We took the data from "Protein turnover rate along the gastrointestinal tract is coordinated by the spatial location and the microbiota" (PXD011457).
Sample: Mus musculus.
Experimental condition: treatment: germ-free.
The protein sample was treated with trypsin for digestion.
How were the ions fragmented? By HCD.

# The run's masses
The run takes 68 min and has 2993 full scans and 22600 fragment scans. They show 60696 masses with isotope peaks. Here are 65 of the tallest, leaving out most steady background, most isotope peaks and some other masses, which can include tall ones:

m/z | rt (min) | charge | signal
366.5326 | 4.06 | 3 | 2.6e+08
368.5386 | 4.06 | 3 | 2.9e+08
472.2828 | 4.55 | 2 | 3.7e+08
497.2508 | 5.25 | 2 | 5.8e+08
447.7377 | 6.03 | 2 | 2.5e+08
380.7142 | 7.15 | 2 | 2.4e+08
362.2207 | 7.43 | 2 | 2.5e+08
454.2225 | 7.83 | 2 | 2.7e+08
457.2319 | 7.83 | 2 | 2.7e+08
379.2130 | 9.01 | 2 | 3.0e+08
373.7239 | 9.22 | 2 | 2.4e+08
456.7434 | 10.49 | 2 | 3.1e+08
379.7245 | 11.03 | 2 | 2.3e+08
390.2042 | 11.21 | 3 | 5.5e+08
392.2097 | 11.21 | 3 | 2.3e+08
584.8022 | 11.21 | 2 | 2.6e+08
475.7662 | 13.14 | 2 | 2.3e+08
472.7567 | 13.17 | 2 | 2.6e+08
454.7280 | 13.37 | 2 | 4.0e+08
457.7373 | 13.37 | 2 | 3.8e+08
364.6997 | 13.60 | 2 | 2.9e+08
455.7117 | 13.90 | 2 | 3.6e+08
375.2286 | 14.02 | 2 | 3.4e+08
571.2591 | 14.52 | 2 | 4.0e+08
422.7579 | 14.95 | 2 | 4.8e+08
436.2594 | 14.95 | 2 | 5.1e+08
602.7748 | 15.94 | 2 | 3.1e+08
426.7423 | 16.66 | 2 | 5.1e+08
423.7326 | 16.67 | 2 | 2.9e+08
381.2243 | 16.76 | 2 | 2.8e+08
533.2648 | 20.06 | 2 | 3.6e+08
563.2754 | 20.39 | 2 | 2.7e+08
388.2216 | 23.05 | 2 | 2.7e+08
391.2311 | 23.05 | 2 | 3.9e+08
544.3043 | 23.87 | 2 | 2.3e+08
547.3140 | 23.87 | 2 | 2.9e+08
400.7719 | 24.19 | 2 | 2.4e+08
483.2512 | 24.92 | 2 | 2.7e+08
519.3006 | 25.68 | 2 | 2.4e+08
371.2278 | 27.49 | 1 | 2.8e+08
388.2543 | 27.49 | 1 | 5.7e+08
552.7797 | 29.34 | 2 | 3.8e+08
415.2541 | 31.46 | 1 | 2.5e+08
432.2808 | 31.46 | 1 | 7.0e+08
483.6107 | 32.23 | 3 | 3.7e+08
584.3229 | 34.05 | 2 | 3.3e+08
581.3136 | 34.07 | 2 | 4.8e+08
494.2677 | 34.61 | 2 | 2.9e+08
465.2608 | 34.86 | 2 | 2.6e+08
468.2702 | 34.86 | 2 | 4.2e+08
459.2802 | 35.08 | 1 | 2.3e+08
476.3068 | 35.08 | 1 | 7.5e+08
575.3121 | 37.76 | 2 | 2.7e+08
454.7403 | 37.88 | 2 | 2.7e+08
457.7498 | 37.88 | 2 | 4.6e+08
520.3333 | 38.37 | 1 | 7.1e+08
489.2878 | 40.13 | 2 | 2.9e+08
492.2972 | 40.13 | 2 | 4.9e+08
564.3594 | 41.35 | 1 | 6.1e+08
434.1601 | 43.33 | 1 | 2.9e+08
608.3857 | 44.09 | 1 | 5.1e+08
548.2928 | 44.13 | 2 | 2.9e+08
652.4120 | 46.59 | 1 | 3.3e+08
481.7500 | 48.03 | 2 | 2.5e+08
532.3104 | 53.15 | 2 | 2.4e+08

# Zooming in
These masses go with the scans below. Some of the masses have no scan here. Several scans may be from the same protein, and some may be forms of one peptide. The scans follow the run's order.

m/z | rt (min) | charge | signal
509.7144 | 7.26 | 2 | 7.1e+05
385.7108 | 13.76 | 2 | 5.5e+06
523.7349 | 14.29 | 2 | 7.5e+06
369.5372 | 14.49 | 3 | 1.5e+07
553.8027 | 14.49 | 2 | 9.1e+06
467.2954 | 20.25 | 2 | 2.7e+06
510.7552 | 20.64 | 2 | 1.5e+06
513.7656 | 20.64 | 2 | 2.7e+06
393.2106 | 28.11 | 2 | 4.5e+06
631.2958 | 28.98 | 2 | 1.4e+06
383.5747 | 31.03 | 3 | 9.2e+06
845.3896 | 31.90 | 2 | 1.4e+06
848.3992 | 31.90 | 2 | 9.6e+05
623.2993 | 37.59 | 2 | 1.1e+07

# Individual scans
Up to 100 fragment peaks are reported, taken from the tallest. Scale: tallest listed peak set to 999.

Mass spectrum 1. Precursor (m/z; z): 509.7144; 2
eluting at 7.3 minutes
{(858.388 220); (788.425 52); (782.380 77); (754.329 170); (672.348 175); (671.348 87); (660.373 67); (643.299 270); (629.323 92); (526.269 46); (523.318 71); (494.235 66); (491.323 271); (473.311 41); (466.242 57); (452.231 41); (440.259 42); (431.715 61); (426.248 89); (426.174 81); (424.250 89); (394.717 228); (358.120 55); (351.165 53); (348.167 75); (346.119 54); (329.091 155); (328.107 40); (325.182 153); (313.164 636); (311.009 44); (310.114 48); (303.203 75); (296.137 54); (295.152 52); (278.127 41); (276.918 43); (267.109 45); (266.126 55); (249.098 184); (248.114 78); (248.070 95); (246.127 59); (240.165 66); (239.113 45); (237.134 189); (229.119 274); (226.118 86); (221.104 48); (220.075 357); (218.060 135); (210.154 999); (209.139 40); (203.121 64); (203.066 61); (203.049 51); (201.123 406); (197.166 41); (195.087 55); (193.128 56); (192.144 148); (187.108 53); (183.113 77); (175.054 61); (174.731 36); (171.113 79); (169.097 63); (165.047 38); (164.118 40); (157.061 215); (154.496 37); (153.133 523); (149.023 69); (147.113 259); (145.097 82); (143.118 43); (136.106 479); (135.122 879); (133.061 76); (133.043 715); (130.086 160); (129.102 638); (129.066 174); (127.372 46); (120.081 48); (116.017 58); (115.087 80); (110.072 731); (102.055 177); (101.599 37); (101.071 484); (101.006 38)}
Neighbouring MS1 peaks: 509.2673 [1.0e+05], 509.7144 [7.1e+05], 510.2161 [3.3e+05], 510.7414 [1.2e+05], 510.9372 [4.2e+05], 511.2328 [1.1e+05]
Peptide call: C[Carbamidomethyl]SQGC[Carbamidomethyl]IC[Carbamidomethyl]K[Label:13C(6)]
Estimated confidence: confident, 99%
Alternatives: none in contention
Peaks accounted for:
153.133	y(1) +K[Label:13C(6)]
313.164	y(2) +C[Carbamidomethyl]
426.248	y(3) +I
643.299	y(5) +GC[Carbamidomethyl]
858.388	y(7) +SQ
248.070	b(2) +C[Carbamidomethyl]S
135.122	y(1)-H2O
136.106	y(1)-NH3
295.152	y(2)-H2O
296.137	y(2)-NH3
754.329	y(6)-NH3
358.120	b(3)-H2O
133.043	a(1)
220.075	a(2)
346.119	QGC[Carbamidomethyl] internal
101.071	imm(Q)

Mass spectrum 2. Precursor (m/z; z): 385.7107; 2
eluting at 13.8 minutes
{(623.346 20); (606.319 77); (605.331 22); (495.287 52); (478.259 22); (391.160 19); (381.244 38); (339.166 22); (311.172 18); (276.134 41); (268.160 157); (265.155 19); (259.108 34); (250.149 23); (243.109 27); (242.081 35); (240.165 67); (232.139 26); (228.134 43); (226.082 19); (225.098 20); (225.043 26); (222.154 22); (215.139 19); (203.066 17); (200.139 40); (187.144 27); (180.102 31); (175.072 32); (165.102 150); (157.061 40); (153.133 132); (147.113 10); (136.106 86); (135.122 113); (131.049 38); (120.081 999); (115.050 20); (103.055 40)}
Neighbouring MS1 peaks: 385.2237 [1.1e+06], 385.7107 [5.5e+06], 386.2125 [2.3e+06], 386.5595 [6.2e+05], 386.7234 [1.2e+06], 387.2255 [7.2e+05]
Peptide call: FGADINK[Label:13C(6)]
Estimated confidence: fairly confident, 95%
Alternatives: none in contention
Peaks accounted for:
153.133	y(1) +K[Label:13C(6)]
495.287	y(4) +DIN
623.346	y(6) +GA
276.134	b(3) +FGA
391.160	b(4) +D
135.122	y(1)-H2O
136.106	y(1)-NH3
250.149	y(2)-NH3
478.259	y(4)-NH3
605.331	y(6)-H2O
606.319	y(6)-NH3
200.139	IN-CO internal
228.134	IN internal
120.081	imm(F)

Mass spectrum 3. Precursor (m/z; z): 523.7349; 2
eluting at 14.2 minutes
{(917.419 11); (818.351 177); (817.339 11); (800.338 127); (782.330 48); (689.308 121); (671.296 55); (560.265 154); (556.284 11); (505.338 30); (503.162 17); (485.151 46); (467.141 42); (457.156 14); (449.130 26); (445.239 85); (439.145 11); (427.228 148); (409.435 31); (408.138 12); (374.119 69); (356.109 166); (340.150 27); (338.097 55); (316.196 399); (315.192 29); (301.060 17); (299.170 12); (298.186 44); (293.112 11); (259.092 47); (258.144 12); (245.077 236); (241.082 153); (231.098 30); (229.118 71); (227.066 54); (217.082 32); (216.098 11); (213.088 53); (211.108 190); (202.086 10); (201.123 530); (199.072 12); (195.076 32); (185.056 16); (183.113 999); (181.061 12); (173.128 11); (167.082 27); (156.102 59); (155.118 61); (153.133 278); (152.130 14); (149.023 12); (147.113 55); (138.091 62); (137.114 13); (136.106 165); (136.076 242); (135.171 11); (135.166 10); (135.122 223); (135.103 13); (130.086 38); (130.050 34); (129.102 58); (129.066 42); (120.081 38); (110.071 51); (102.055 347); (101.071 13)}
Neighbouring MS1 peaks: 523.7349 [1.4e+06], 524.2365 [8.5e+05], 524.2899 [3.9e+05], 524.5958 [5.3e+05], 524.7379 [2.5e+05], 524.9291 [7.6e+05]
Peptide call: EVEEDEYK[Label:13C(6)]
Estimated confidence: confident, 99%
Alternatives: none in contention
Peaks accounted for:
153.133	y(1) +K[Label:13C(6)]
316.196	y(2) +Y
445.239	y(3) +E
560.265	y(4) +D
689.308	y(5) +E
818.351	y(6) +E
917.419	y(7) +V
229.118	b(2) +EV
135.122	y(1)-H2O
136.106	y(1)-NH3
298.186	y(2)-H2O
299.170	y(2)-NH3
427.228	y(3)-H2O
671.296	y(5)-H2O
800.338	y(6)-H2O
211.108	b(2)-H2O
340.150	b(3)-H2O
102.055	a(1)
201.123	a(2)
217.082	ED-CO internal
227.066	ED-H2O internal
231.098	EE-CO internal
241.082	EE-H2O internal
245.077	ED internal
259.092	EE internal
293.112	EY internal
356.109	EED-H2O internal
374.119	EED internal
408.138	DEY internal
503.162	EEDE internal
136.076	imm(Y)

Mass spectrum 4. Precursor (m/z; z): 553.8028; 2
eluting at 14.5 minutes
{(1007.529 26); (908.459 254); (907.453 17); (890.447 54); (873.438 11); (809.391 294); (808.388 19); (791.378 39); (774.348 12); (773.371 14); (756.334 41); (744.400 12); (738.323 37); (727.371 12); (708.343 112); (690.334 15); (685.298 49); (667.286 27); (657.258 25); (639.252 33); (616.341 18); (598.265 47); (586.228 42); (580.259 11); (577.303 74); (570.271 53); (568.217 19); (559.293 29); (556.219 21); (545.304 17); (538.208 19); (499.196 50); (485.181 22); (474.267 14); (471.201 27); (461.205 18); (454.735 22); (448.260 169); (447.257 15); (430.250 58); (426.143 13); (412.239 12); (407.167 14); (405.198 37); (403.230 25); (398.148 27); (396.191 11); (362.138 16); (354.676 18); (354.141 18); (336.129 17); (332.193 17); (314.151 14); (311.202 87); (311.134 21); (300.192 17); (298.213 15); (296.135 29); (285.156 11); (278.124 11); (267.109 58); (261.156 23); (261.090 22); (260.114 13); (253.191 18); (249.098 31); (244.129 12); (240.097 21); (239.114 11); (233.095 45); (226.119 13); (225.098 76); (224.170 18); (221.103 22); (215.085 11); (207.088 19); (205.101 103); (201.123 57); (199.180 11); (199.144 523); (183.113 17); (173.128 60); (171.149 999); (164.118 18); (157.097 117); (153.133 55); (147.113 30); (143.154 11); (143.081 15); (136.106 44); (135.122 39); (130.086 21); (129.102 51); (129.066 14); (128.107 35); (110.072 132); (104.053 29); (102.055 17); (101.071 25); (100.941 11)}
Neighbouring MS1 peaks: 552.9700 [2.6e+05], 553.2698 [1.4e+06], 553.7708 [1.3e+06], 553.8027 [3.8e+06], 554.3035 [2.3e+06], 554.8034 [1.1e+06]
Peptide call: VVVTMEHSAK[Label:13C(6)]
Estimated confidence: confident, 99%
Alternatives: none in contention
Peaks accounted for:
153.133	y(1) +K[Label:13C(6)]
224.170	y(2) +A
311.202	y(3) +S
448.260	y(4) +H
577.303	y(5) +E
708.343	y(6) +M
354.676	y(6)²⁺
809.391	y(7) +T
405.198	y(7)²⁺
908.459	y(8) +V
454.735	y(8)²⁺
1007.529	y(9) +V
199.144	b(2) +VV
298.213	b(3) +V
135.122	y(1)-H2O
136.106	y(1)-NH3
430.250	y(4)-H2O
559.293	y(5)-H2O
690.334	y(6)-H2O
791.378	y(7)-H2O
396.191	y(7)-H2O²⁺
890.447	y(8)-H2O
171.149	a(2)
173.128	VT-CO internal
183.113	VT-H2O internal
201.123	VT internal
205.101	TM-CO internal
207.088	HS-H2O internal
215.085	TM-H2O internal
225.098	HS internal
233.095	TM internal
239.114	EH-CO internal
249.098	EH-H2O internal
261.090	ME internal
267.109	EH internal
278.124	HSA-H2O internal
296.135	HSA internal
300.192	VVT internal
336.129	EHS-H2O internal
354.141	EHS internal
362.138	TME internal
398.148	MEH internal
461.205	VTME internal
485.181	MEHS internal
499.196	TMEH internal
102.055	imm(E)
104.053	imm(M)
110.072	imm(H)

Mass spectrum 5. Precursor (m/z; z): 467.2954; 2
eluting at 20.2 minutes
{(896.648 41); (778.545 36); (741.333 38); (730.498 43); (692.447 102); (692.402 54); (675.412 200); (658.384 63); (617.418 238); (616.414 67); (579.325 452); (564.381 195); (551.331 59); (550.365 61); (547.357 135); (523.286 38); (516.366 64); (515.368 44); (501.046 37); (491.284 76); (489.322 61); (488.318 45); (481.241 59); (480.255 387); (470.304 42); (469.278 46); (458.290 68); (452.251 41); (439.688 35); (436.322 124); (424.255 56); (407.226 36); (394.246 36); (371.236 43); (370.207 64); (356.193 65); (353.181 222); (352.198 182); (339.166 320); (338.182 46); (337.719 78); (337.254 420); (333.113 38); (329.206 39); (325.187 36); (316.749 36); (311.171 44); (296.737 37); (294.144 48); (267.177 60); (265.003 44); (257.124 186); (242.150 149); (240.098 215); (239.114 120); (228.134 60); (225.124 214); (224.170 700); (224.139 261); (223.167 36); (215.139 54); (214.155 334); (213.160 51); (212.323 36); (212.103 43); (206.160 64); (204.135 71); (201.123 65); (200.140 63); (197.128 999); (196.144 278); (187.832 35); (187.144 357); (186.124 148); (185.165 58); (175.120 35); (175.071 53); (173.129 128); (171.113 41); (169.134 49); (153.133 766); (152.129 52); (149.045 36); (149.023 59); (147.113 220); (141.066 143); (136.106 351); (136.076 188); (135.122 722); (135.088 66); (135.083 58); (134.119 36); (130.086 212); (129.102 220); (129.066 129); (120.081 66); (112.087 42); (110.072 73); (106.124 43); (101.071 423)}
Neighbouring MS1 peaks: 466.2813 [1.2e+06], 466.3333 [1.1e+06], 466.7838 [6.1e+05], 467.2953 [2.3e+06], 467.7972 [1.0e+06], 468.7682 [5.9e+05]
Peptide call: QLQQVIAK[Label:13C(6)]
Estimated confidence: confident, 99%
Alternatives: none in contention
Peaks accounted for:
153.133	y(1) +K[Label:13C(6)]
224.170	y(2) +A
337.254	y(3) +I
436.322	y(4) +V
564.381	y(5) +Q
242.150	b(2) +QL
370.207	b(3) +Q
135.122	y(1)-H2O
136.106	y(1)-NH3
206.160	y(2)-H2O
547.357	y(5)-NH3
675.412	y(6)-NH3
224.139	b(2)-H2O
225.124	b(2)-NH3
352.198	b(3)-H2O
353.181	b(3)-NH3
480.255	b(4)-H2O
481.241	b(4)-NH3
579.325	b(5)-H2O
692.402	b(6)-H2O
101.071	a(1)
214.155	a(2)
458.290	precursor-H2O²⁺
185.165	VI-CO internal
200.140	QV-CO internal
213.160	VI internal
228.134	QV internal
257.124	QQ internal
356.193	QQV internal
469.278	LQQV internal

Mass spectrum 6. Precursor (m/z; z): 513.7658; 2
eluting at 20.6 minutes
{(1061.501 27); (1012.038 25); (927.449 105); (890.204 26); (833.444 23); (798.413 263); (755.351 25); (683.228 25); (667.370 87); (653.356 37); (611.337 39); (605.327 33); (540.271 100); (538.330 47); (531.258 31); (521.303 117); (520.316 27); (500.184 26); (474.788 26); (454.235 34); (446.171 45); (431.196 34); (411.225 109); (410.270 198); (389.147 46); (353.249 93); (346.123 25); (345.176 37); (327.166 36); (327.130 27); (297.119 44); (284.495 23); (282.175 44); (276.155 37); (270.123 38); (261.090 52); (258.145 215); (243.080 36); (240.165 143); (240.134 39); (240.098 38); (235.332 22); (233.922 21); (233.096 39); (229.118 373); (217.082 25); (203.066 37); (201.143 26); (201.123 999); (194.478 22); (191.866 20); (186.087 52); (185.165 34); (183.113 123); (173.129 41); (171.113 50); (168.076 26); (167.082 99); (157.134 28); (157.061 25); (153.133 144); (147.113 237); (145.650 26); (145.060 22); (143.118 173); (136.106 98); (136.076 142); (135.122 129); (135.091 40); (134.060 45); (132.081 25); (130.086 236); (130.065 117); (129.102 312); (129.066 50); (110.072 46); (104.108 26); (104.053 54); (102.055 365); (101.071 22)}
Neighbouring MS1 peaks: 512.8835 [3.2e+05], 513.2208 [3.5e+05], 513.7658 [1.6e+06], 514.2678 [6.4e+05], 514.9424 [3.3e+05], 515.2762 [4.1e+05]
Peptide call: VEMEQGLSK[Label:13C(6)]
Estimated confidence: confident, 99%
Alternatives: none in contention
Peaks accounted for:
153.133	y(1) +K[Label:13C(6)]
240.165	y(2) +S
353.249	y(3) +L
410.270	y(4) +G
538.330	y(5) +Q
667.370	y(6) +E
798.413	y(7) +M
927.449	y(8) +E
229.118	b(2) +VE
135.122	y(1)-H2O
136.106	y(1)-NH3
520.316	y(5)-H2O
521.303	y(5)-NH3
201.123	a(2)
143.118	GL-CO internal
171.113	GL internal
186.087	QG internal
233.096	EM-CO internal
240.134	GLS-H2O internal
243.080	EM-H2O internal
258.145	GLS internal
261.090	EM internal
389.147	MEQ internal
446.171	MEQG internal
101.071	imm(Q)
102.055	imm(E)
104.053	imm(M)

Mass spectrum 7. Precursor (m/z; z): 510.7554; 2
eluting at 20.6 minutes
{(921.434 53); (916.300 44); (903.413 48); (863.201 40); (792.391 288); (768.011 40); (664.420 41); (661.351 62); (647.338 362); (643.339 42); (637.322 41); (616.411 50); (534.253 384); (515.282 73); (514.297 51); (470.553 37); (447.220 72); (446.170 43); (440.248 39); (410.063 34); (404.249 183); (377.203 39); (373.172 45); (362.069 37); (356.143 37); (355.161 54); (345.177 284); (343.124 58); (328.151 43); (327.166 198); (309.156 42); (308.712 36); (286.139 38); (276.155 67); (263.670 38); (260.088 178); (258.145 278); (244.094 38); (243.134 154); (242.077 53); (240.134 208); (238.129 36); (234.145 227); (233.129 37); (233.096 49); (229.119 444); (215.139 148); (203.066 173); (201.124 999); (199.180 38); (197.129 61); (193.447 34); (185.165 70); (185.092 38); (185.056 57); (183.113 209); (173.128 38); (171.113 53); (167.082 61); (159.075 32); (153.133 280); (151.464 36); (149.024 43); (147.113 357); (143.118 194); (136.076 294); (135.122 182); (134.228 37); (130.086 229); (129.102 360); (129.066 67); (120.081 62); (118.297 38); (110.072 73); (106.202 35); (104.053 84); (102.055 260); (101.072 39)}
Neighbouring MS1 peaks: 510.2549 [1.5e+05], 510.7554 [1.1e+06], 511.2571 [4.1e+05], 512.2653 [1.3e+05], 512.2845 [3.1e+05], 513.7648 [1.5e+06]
Against scan 6, the neutral mass is about 6.02 Da lighter. Shared peaks include scan 6's b(2). Moved by the same mass: scan 6's y(1) to 147.113, y(2) to 234.145, y(4) to 404.249, y(6) to 661.351, y(7) to 792.391.
Peptide call: VEMEQGLSK
Estimated confidence: confident, 99%
Alternatives: none in contention
Peaks accounted for:
147.113	y(1) +K
234.145	y(2) +S
404.249	y(4) +GL
661.351	y(6) +EQ
792.391	y(7) +M
921.434	y(8) +E
229.119	b(2) +VE
129.102	y(1)-H2O
130.086	y(1)-NH3
514.297	y(5)-H2O
515.282	y(5)-NH3
258.145	y(5)-NH3²⁺
643.339	y(6)-H2O
201.124	a(2)
446.170	MEQG internal
101.072	imm(Q)
102.055	imm(E)
104.053	imm(M)

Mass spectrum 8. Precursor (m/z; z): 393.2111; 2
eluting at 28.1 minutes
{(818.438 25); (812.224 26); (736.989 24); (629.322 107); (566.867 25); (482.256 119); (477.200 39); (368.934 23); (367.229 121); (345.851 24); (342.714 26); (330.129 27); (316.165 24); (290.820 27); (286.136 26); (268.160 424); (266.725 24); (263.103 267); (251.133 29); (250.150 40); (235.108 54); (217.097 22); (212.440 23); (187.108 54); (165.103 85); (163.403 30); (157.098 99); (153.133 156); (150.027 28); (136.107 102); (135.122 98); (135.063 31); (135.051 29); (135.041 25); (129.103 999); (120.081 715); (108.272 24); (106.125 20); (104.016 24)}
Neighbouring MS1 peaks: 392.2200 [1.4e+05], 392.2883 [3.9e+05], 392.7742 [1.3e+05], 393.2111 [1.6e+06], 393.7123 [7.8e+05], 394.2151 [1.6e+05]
Peptide call: GVFDVDK[Label:13C(6)]
Estimated confidence: confident, 99%
Alternatives: none in contention
Peaks accounted for:
153.133	y(1) +K[Label:13C(6)]
268.160	y(2) +D
367.229	y(3) +V
482.256	y(4) +D
629.322	y(5) +F
157.098	b(2) +GV
135.122	y(1)-H2O
136.107	y(1)-NH3
250.150	y(2)-H2O
251.133	y(2)-NH3
129.103	a(2)
235.108	FD-CO internal
263.103	FD internal
330.129	DVD internal
477.200	FDVD internal
120.081	imm(F)

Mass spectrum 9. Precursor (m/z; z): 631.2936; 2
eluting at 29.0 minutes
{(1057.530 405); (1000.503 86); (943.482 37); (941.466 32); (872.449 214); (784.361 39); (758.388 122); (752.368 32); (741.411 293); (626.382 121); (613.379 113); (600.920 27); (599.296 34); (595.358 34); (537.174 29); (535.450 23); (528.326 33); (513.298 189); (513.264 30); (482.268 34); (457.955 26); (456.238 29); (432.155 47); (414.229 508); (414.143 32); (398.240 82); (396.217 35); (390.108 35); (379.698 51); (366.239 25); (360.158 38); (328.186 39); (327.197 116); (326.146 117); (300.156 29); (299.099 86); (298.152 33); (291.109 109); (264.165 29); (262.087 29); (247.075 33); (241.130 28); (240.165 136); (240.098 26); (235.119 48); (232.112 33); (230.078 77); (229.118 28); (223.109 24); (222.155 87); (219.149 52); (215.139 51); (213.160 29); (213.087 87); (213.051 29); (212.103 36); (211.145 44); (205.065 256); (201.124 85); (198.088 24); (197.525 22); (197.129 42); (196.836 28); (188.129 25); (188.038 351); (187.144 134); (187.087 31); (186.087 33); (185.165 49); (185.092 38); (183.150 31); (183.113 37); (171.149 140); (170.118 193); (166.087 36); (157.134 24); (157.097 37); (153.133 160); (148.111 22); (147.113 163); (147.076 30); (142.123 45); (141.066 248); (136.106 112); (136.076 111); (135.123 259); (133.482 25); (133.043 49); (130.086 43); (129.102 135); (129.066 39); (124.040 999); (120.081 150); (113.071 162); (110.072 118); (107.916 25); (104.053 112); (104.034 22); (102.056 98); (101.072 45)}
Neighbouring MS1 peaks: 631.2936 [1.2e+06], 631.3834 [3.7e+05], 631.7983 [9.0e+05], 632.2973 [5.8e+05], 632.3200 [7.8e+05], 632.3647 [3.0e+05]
Peptide call: GM[Oxidation]GGAMDLVSSSK[Label:13C(6)]
Estimated confidence: fairly confident, 90%
Alternatives: none in contention
Peaks accounted for:
153.133	y(1) +K[Label:13C(6)]
240.165	y(2) +S
327.197	y(3) +S
414.229	y(4) +S
513.298	y(5) +V
626.382	y(6) +L
741.411	y(7) +D
872.449	y(8) +M
943.482	y(9) +A
1000.503	y(10) +G
1057.530	y(11) +G
205.065	b(2) +GM[Oxidation]
262.087	b(3) +G
135.123	y(1)-H2O
136.106	y(1)-NH3
222.155	y(2)-H2O
396.217	y(4)-H2O
141.066	b(2)-CH4SO
198.088	b(3)-CH4SO
326.146	b(5)-CH4SO
784.361	b(9)-CH4SO
599.296	precursor-CH4SO²⁺
186.087	GGA internal
328.186	DLV internal
360.158	MDL internal
104.053	imm(M)

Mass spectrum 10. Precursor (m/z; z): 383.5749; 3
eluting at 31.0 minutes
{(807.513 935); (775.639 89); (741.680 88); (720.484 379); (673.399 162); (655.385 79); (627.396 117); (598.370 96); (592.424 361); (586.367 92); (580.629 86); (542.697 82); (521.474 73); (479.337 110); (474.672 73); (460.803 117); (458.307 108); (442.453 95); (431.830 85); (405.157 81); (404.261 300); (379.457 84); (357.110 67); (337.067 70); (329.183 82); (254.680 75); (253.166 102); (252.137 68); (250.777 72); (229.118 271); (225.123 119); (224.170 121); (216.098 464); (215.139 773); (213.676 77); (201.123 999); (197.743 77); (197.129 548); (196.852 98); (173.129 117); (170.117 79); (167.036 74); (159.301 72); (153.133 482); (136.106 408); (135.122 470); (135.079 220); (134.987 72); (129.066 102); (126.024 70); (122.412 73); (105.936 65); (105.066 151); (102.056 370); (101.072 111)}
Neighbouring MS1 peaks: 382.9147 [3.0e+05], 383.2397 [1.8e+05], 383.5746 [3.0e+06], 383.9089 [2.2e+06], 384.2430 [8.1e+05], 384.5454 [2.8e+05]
Peptide call: unassigned

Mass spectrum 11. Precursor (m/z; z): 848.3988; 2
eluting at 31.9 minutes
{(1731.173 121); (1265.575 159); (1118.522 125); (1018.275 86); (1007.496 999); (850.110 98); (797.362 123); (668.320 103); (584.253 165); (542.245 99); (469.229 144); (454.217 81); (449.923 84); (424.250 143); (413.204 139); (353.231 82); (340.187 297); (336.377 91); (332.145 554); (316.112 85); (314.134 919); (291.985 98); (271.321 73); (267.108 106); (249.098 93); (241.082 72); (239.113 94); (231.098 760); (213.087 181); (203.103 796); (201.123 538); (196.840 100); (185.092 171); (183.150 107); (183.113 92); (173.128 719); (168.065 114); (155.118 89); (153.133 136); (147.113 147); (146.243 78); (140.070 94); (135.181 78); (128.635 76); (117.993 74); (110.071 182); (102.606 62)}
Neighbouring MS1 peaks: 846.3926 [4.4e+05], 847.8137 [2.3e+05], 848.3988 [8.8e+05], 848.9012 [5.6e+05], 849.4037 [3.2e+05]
Peptide call: TETVEEPLEEDEAAK[Label:13C(6)]
Estimated confidence: confident, 99%
Alternatives: none in contention
Peaks accounted for:
153.133	y(1) +K[Label:13C(6)]
424.250	y(4) +EAA
668.320	y(6) +ED
797.362	y(7) +E
1007.496	y(9) +PL
1265.575	y(11) +EE
231.098	b(2) +TE
332.145	b(3) +T
1118.522	y(10)-H2O
213.087	b(2)-H2O
314.134	b(3)-H2O
413.204	b(4)-H2O
542.245	b(5)-H2O
203.103	a(2)
173.128	TV-CO internal
183.113	TV-H2O internal
201.123	TV internal
316.112	DEA internal
340.187	EPL internal
469.229	EEPL internal
584.253	PLEED internal

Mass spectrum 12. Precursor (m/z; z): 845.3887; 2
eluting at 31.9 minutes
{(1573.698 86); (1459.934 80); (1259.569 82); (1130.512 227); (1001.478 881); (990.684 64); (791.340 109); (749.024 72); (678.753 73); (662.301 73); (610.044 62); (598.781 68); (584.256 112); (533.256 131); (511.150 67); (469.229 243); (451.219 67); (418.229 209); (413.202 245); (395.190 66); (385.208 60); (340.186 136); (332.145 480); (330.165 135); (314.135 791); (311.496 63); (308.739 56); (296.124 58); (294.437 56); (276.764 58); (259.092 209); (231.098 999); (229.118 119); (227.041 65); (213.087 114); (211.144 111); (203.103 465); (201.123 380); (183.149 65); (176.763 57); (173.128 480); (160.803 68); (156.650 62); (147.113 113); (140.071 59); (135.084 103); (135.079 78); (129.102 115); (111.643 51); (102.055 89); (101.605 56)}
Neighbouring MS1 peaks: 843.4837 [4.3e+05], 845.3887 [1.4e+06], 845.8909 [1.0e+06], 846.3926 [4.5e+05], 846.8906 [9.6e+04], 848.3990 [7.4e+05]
Against scan 11, the neutral mass is about 6.02 Da lighter. Recurring here: that scan's b(2) and b(3). Shifted by that mass: that scan's y(1) to 147.113, y(4) to 418.229, y(6) to 662.301, y(7) to 791.340, y(9) to 1001.478.
Peptide call: TETVEEPLEEDEAAK
Estimated confidence: confident, 99%
Alternatives: none in contention
Peaks accounted for:
147.113	y(1) +K
418.229	y(4) +EAA
533.256	y(5) +D
662.301	y(6) +E
791.340	y(7) +E
1001.478	y(9) +PL
1130.512	y(10) +E
1259.569	y(11) +E
231.098	b(2) +TE
332.145	b(3) +T
129.102	y(1)-H2O
201.123	y(2)-NH3
213.087	b(2)-H2O
314.135	b(3)-H2O
413.202	b(4)-H2O
203.103	a(2)
183.149	PL-CO internal
211.144	PL internal
229.118	VE internal
259.092	EE internal
330.165	ETV internal
340.186	EPL internal
469.229	EEPL internal
584.256	PLEED internal
102.055	imm(E)

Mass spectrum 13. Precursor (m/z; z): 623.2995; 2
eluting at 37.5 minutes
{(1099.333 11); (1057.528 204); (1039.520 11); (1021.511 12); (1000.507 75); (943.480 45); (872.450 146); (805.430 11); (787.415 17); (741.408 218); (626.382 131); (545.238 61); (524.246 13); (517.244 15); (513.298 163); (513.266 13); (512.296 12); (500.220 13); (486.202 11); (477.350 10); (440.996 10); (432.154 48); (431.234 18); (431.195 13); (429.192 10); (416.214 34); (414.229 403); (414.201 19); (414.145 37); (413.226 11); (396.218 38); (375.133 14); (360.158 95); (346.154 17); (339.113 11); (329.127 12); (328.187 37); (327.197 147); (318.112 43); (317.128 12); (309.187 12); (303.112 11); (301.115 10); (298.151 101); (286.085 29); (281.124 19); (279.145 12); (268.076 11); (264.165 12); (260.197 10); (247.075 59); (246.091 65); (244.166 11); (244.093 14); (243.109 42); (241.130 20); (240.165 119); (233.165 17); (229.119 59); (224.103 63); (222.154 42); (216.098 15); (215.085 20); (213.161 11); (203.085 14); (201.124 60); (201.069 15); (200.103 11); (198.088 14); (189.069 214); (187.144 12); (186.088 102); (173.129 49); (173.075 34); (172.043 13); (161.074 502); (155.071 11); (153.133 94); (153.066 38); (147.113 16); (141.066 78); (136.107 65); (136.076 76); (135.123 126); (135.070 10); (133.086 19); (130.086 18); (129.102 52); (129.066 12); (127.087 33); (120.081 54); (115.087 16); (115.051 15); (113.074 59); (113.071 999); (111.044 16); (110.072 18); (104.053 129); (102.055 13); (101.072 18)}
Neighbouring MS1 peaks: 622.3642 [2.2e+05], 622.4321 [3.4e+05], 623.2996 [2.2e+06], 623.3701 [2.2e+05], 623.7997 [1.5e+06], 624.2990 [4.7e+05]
Relative to scan 9, this peptide measures about 15.99 Da lighter. Recurring here: scan 9's y(4), y(5), y(6), y(7), y(8), y(9), y(10) and y(11).
Peptide call: GMGGAMDLVSSSK[Label:13C(6)]
Estimated confidence: confident, 99%
Alternatives: none in contention
Peaks accounted for:
153.133	y(1) +K[Label:13C(6)]
240.165	y(2) +S
327.197	y(3) +S
414.229	y(4) +S
513.298	y(5) +V
626.382	y(6) +L
741.408	y(7) +D
872.450	y(8) +M
943.480	y(9) +A
1000.507	y(10) +G
1057.528	y(11) +G
189.069	b(2) +GM
246.091	b(3) +G
303.112	b(4) +G
135.123	y(1)-H2O
136.107	y(1)-NH3
222.154	y(2)-H2O
309.187	y(3)-H2O
396.218	y(4)-H2O
1039.520	y(11)-H2O
161.074	a(2)
101.072	GA-CO internal
115.051	GG internal
129.066	GA internal
186.088	GGA internal
201.124	DL-CO internal
203.085	AM internal
213.161	LV internal
229.119	DL internal
247.075	MD internal
317.128	MGGA internal
318.112	AMD internal
328.187	DLV internal
360.158	MDL internal
375.133	GAMD internal
431.195	AMDL internal
104.053	imm(M)

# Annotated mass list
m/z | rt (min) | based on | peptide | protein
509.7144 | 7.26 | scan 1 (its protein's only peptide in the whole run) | C[Carbamidomethyl]SQGC[Carbamidomethyl]IC[Carbamidomethyl]K[Label:13C(6)] | Mt2 (rests on one peptide)
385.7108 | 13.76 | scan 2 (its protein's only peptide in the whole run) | FGADINK[Label:13C(6)] | Sycp3 (rests on one peptide)
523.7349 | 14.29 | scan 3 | EVEEDEYK[Label:13C(6)] | Hsp90b1
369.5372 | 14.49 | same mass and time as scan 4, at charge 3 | VVVTMEHSAK[Label:13C(6)] | Oxct1
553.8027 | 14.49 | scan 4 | VVVTMEHSAK[Label:13C(6)] | Oxct1
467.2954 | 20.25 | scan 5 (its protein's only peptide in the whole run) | QLQQVIAK[Label:13C(6)] | Fga (rests on one peptide)
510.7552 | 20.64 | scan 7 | VEMEQGLSK | Hk2
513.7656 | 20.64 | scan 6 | VEMEQGLSK[Label:13C(6)] | Hk2
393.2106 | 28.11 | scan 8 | GVFDVDK[Label:13C(6)] | Oxct1
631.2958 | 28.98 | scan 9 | GM[Oxidation]GGAMDLVSSSK[Label:13C(6)] | Oxct1
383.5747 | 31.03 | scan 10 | unknown | -
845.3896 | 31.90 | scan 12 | TETVEEPLEEDEAAK | Hsp90b1
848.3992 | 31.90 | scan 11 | TETVEEPLEEDEAAK[Label:13C(6)] | Hsp90b1
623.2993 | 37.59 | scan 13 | GMGGAMDLVSSSK[Label:13C(6)] | Oxct1

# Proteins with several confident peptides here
- Scans 3, 11 and 12: 2 peptides of Endoplasmin (Hsp90b1, P08113). These scans cover residues 286-300 and 349-356 of its 802 residues.
- Scans 4, 8, 9 and 13: 3 peptides of Succinyl-CoA:3-ketoacid coenzyme A transferase 1, mitochondrial (Oxct1, Q9D0K2). These scans cover residues 422-434, 437-446 and 474-480 of its 520 residues.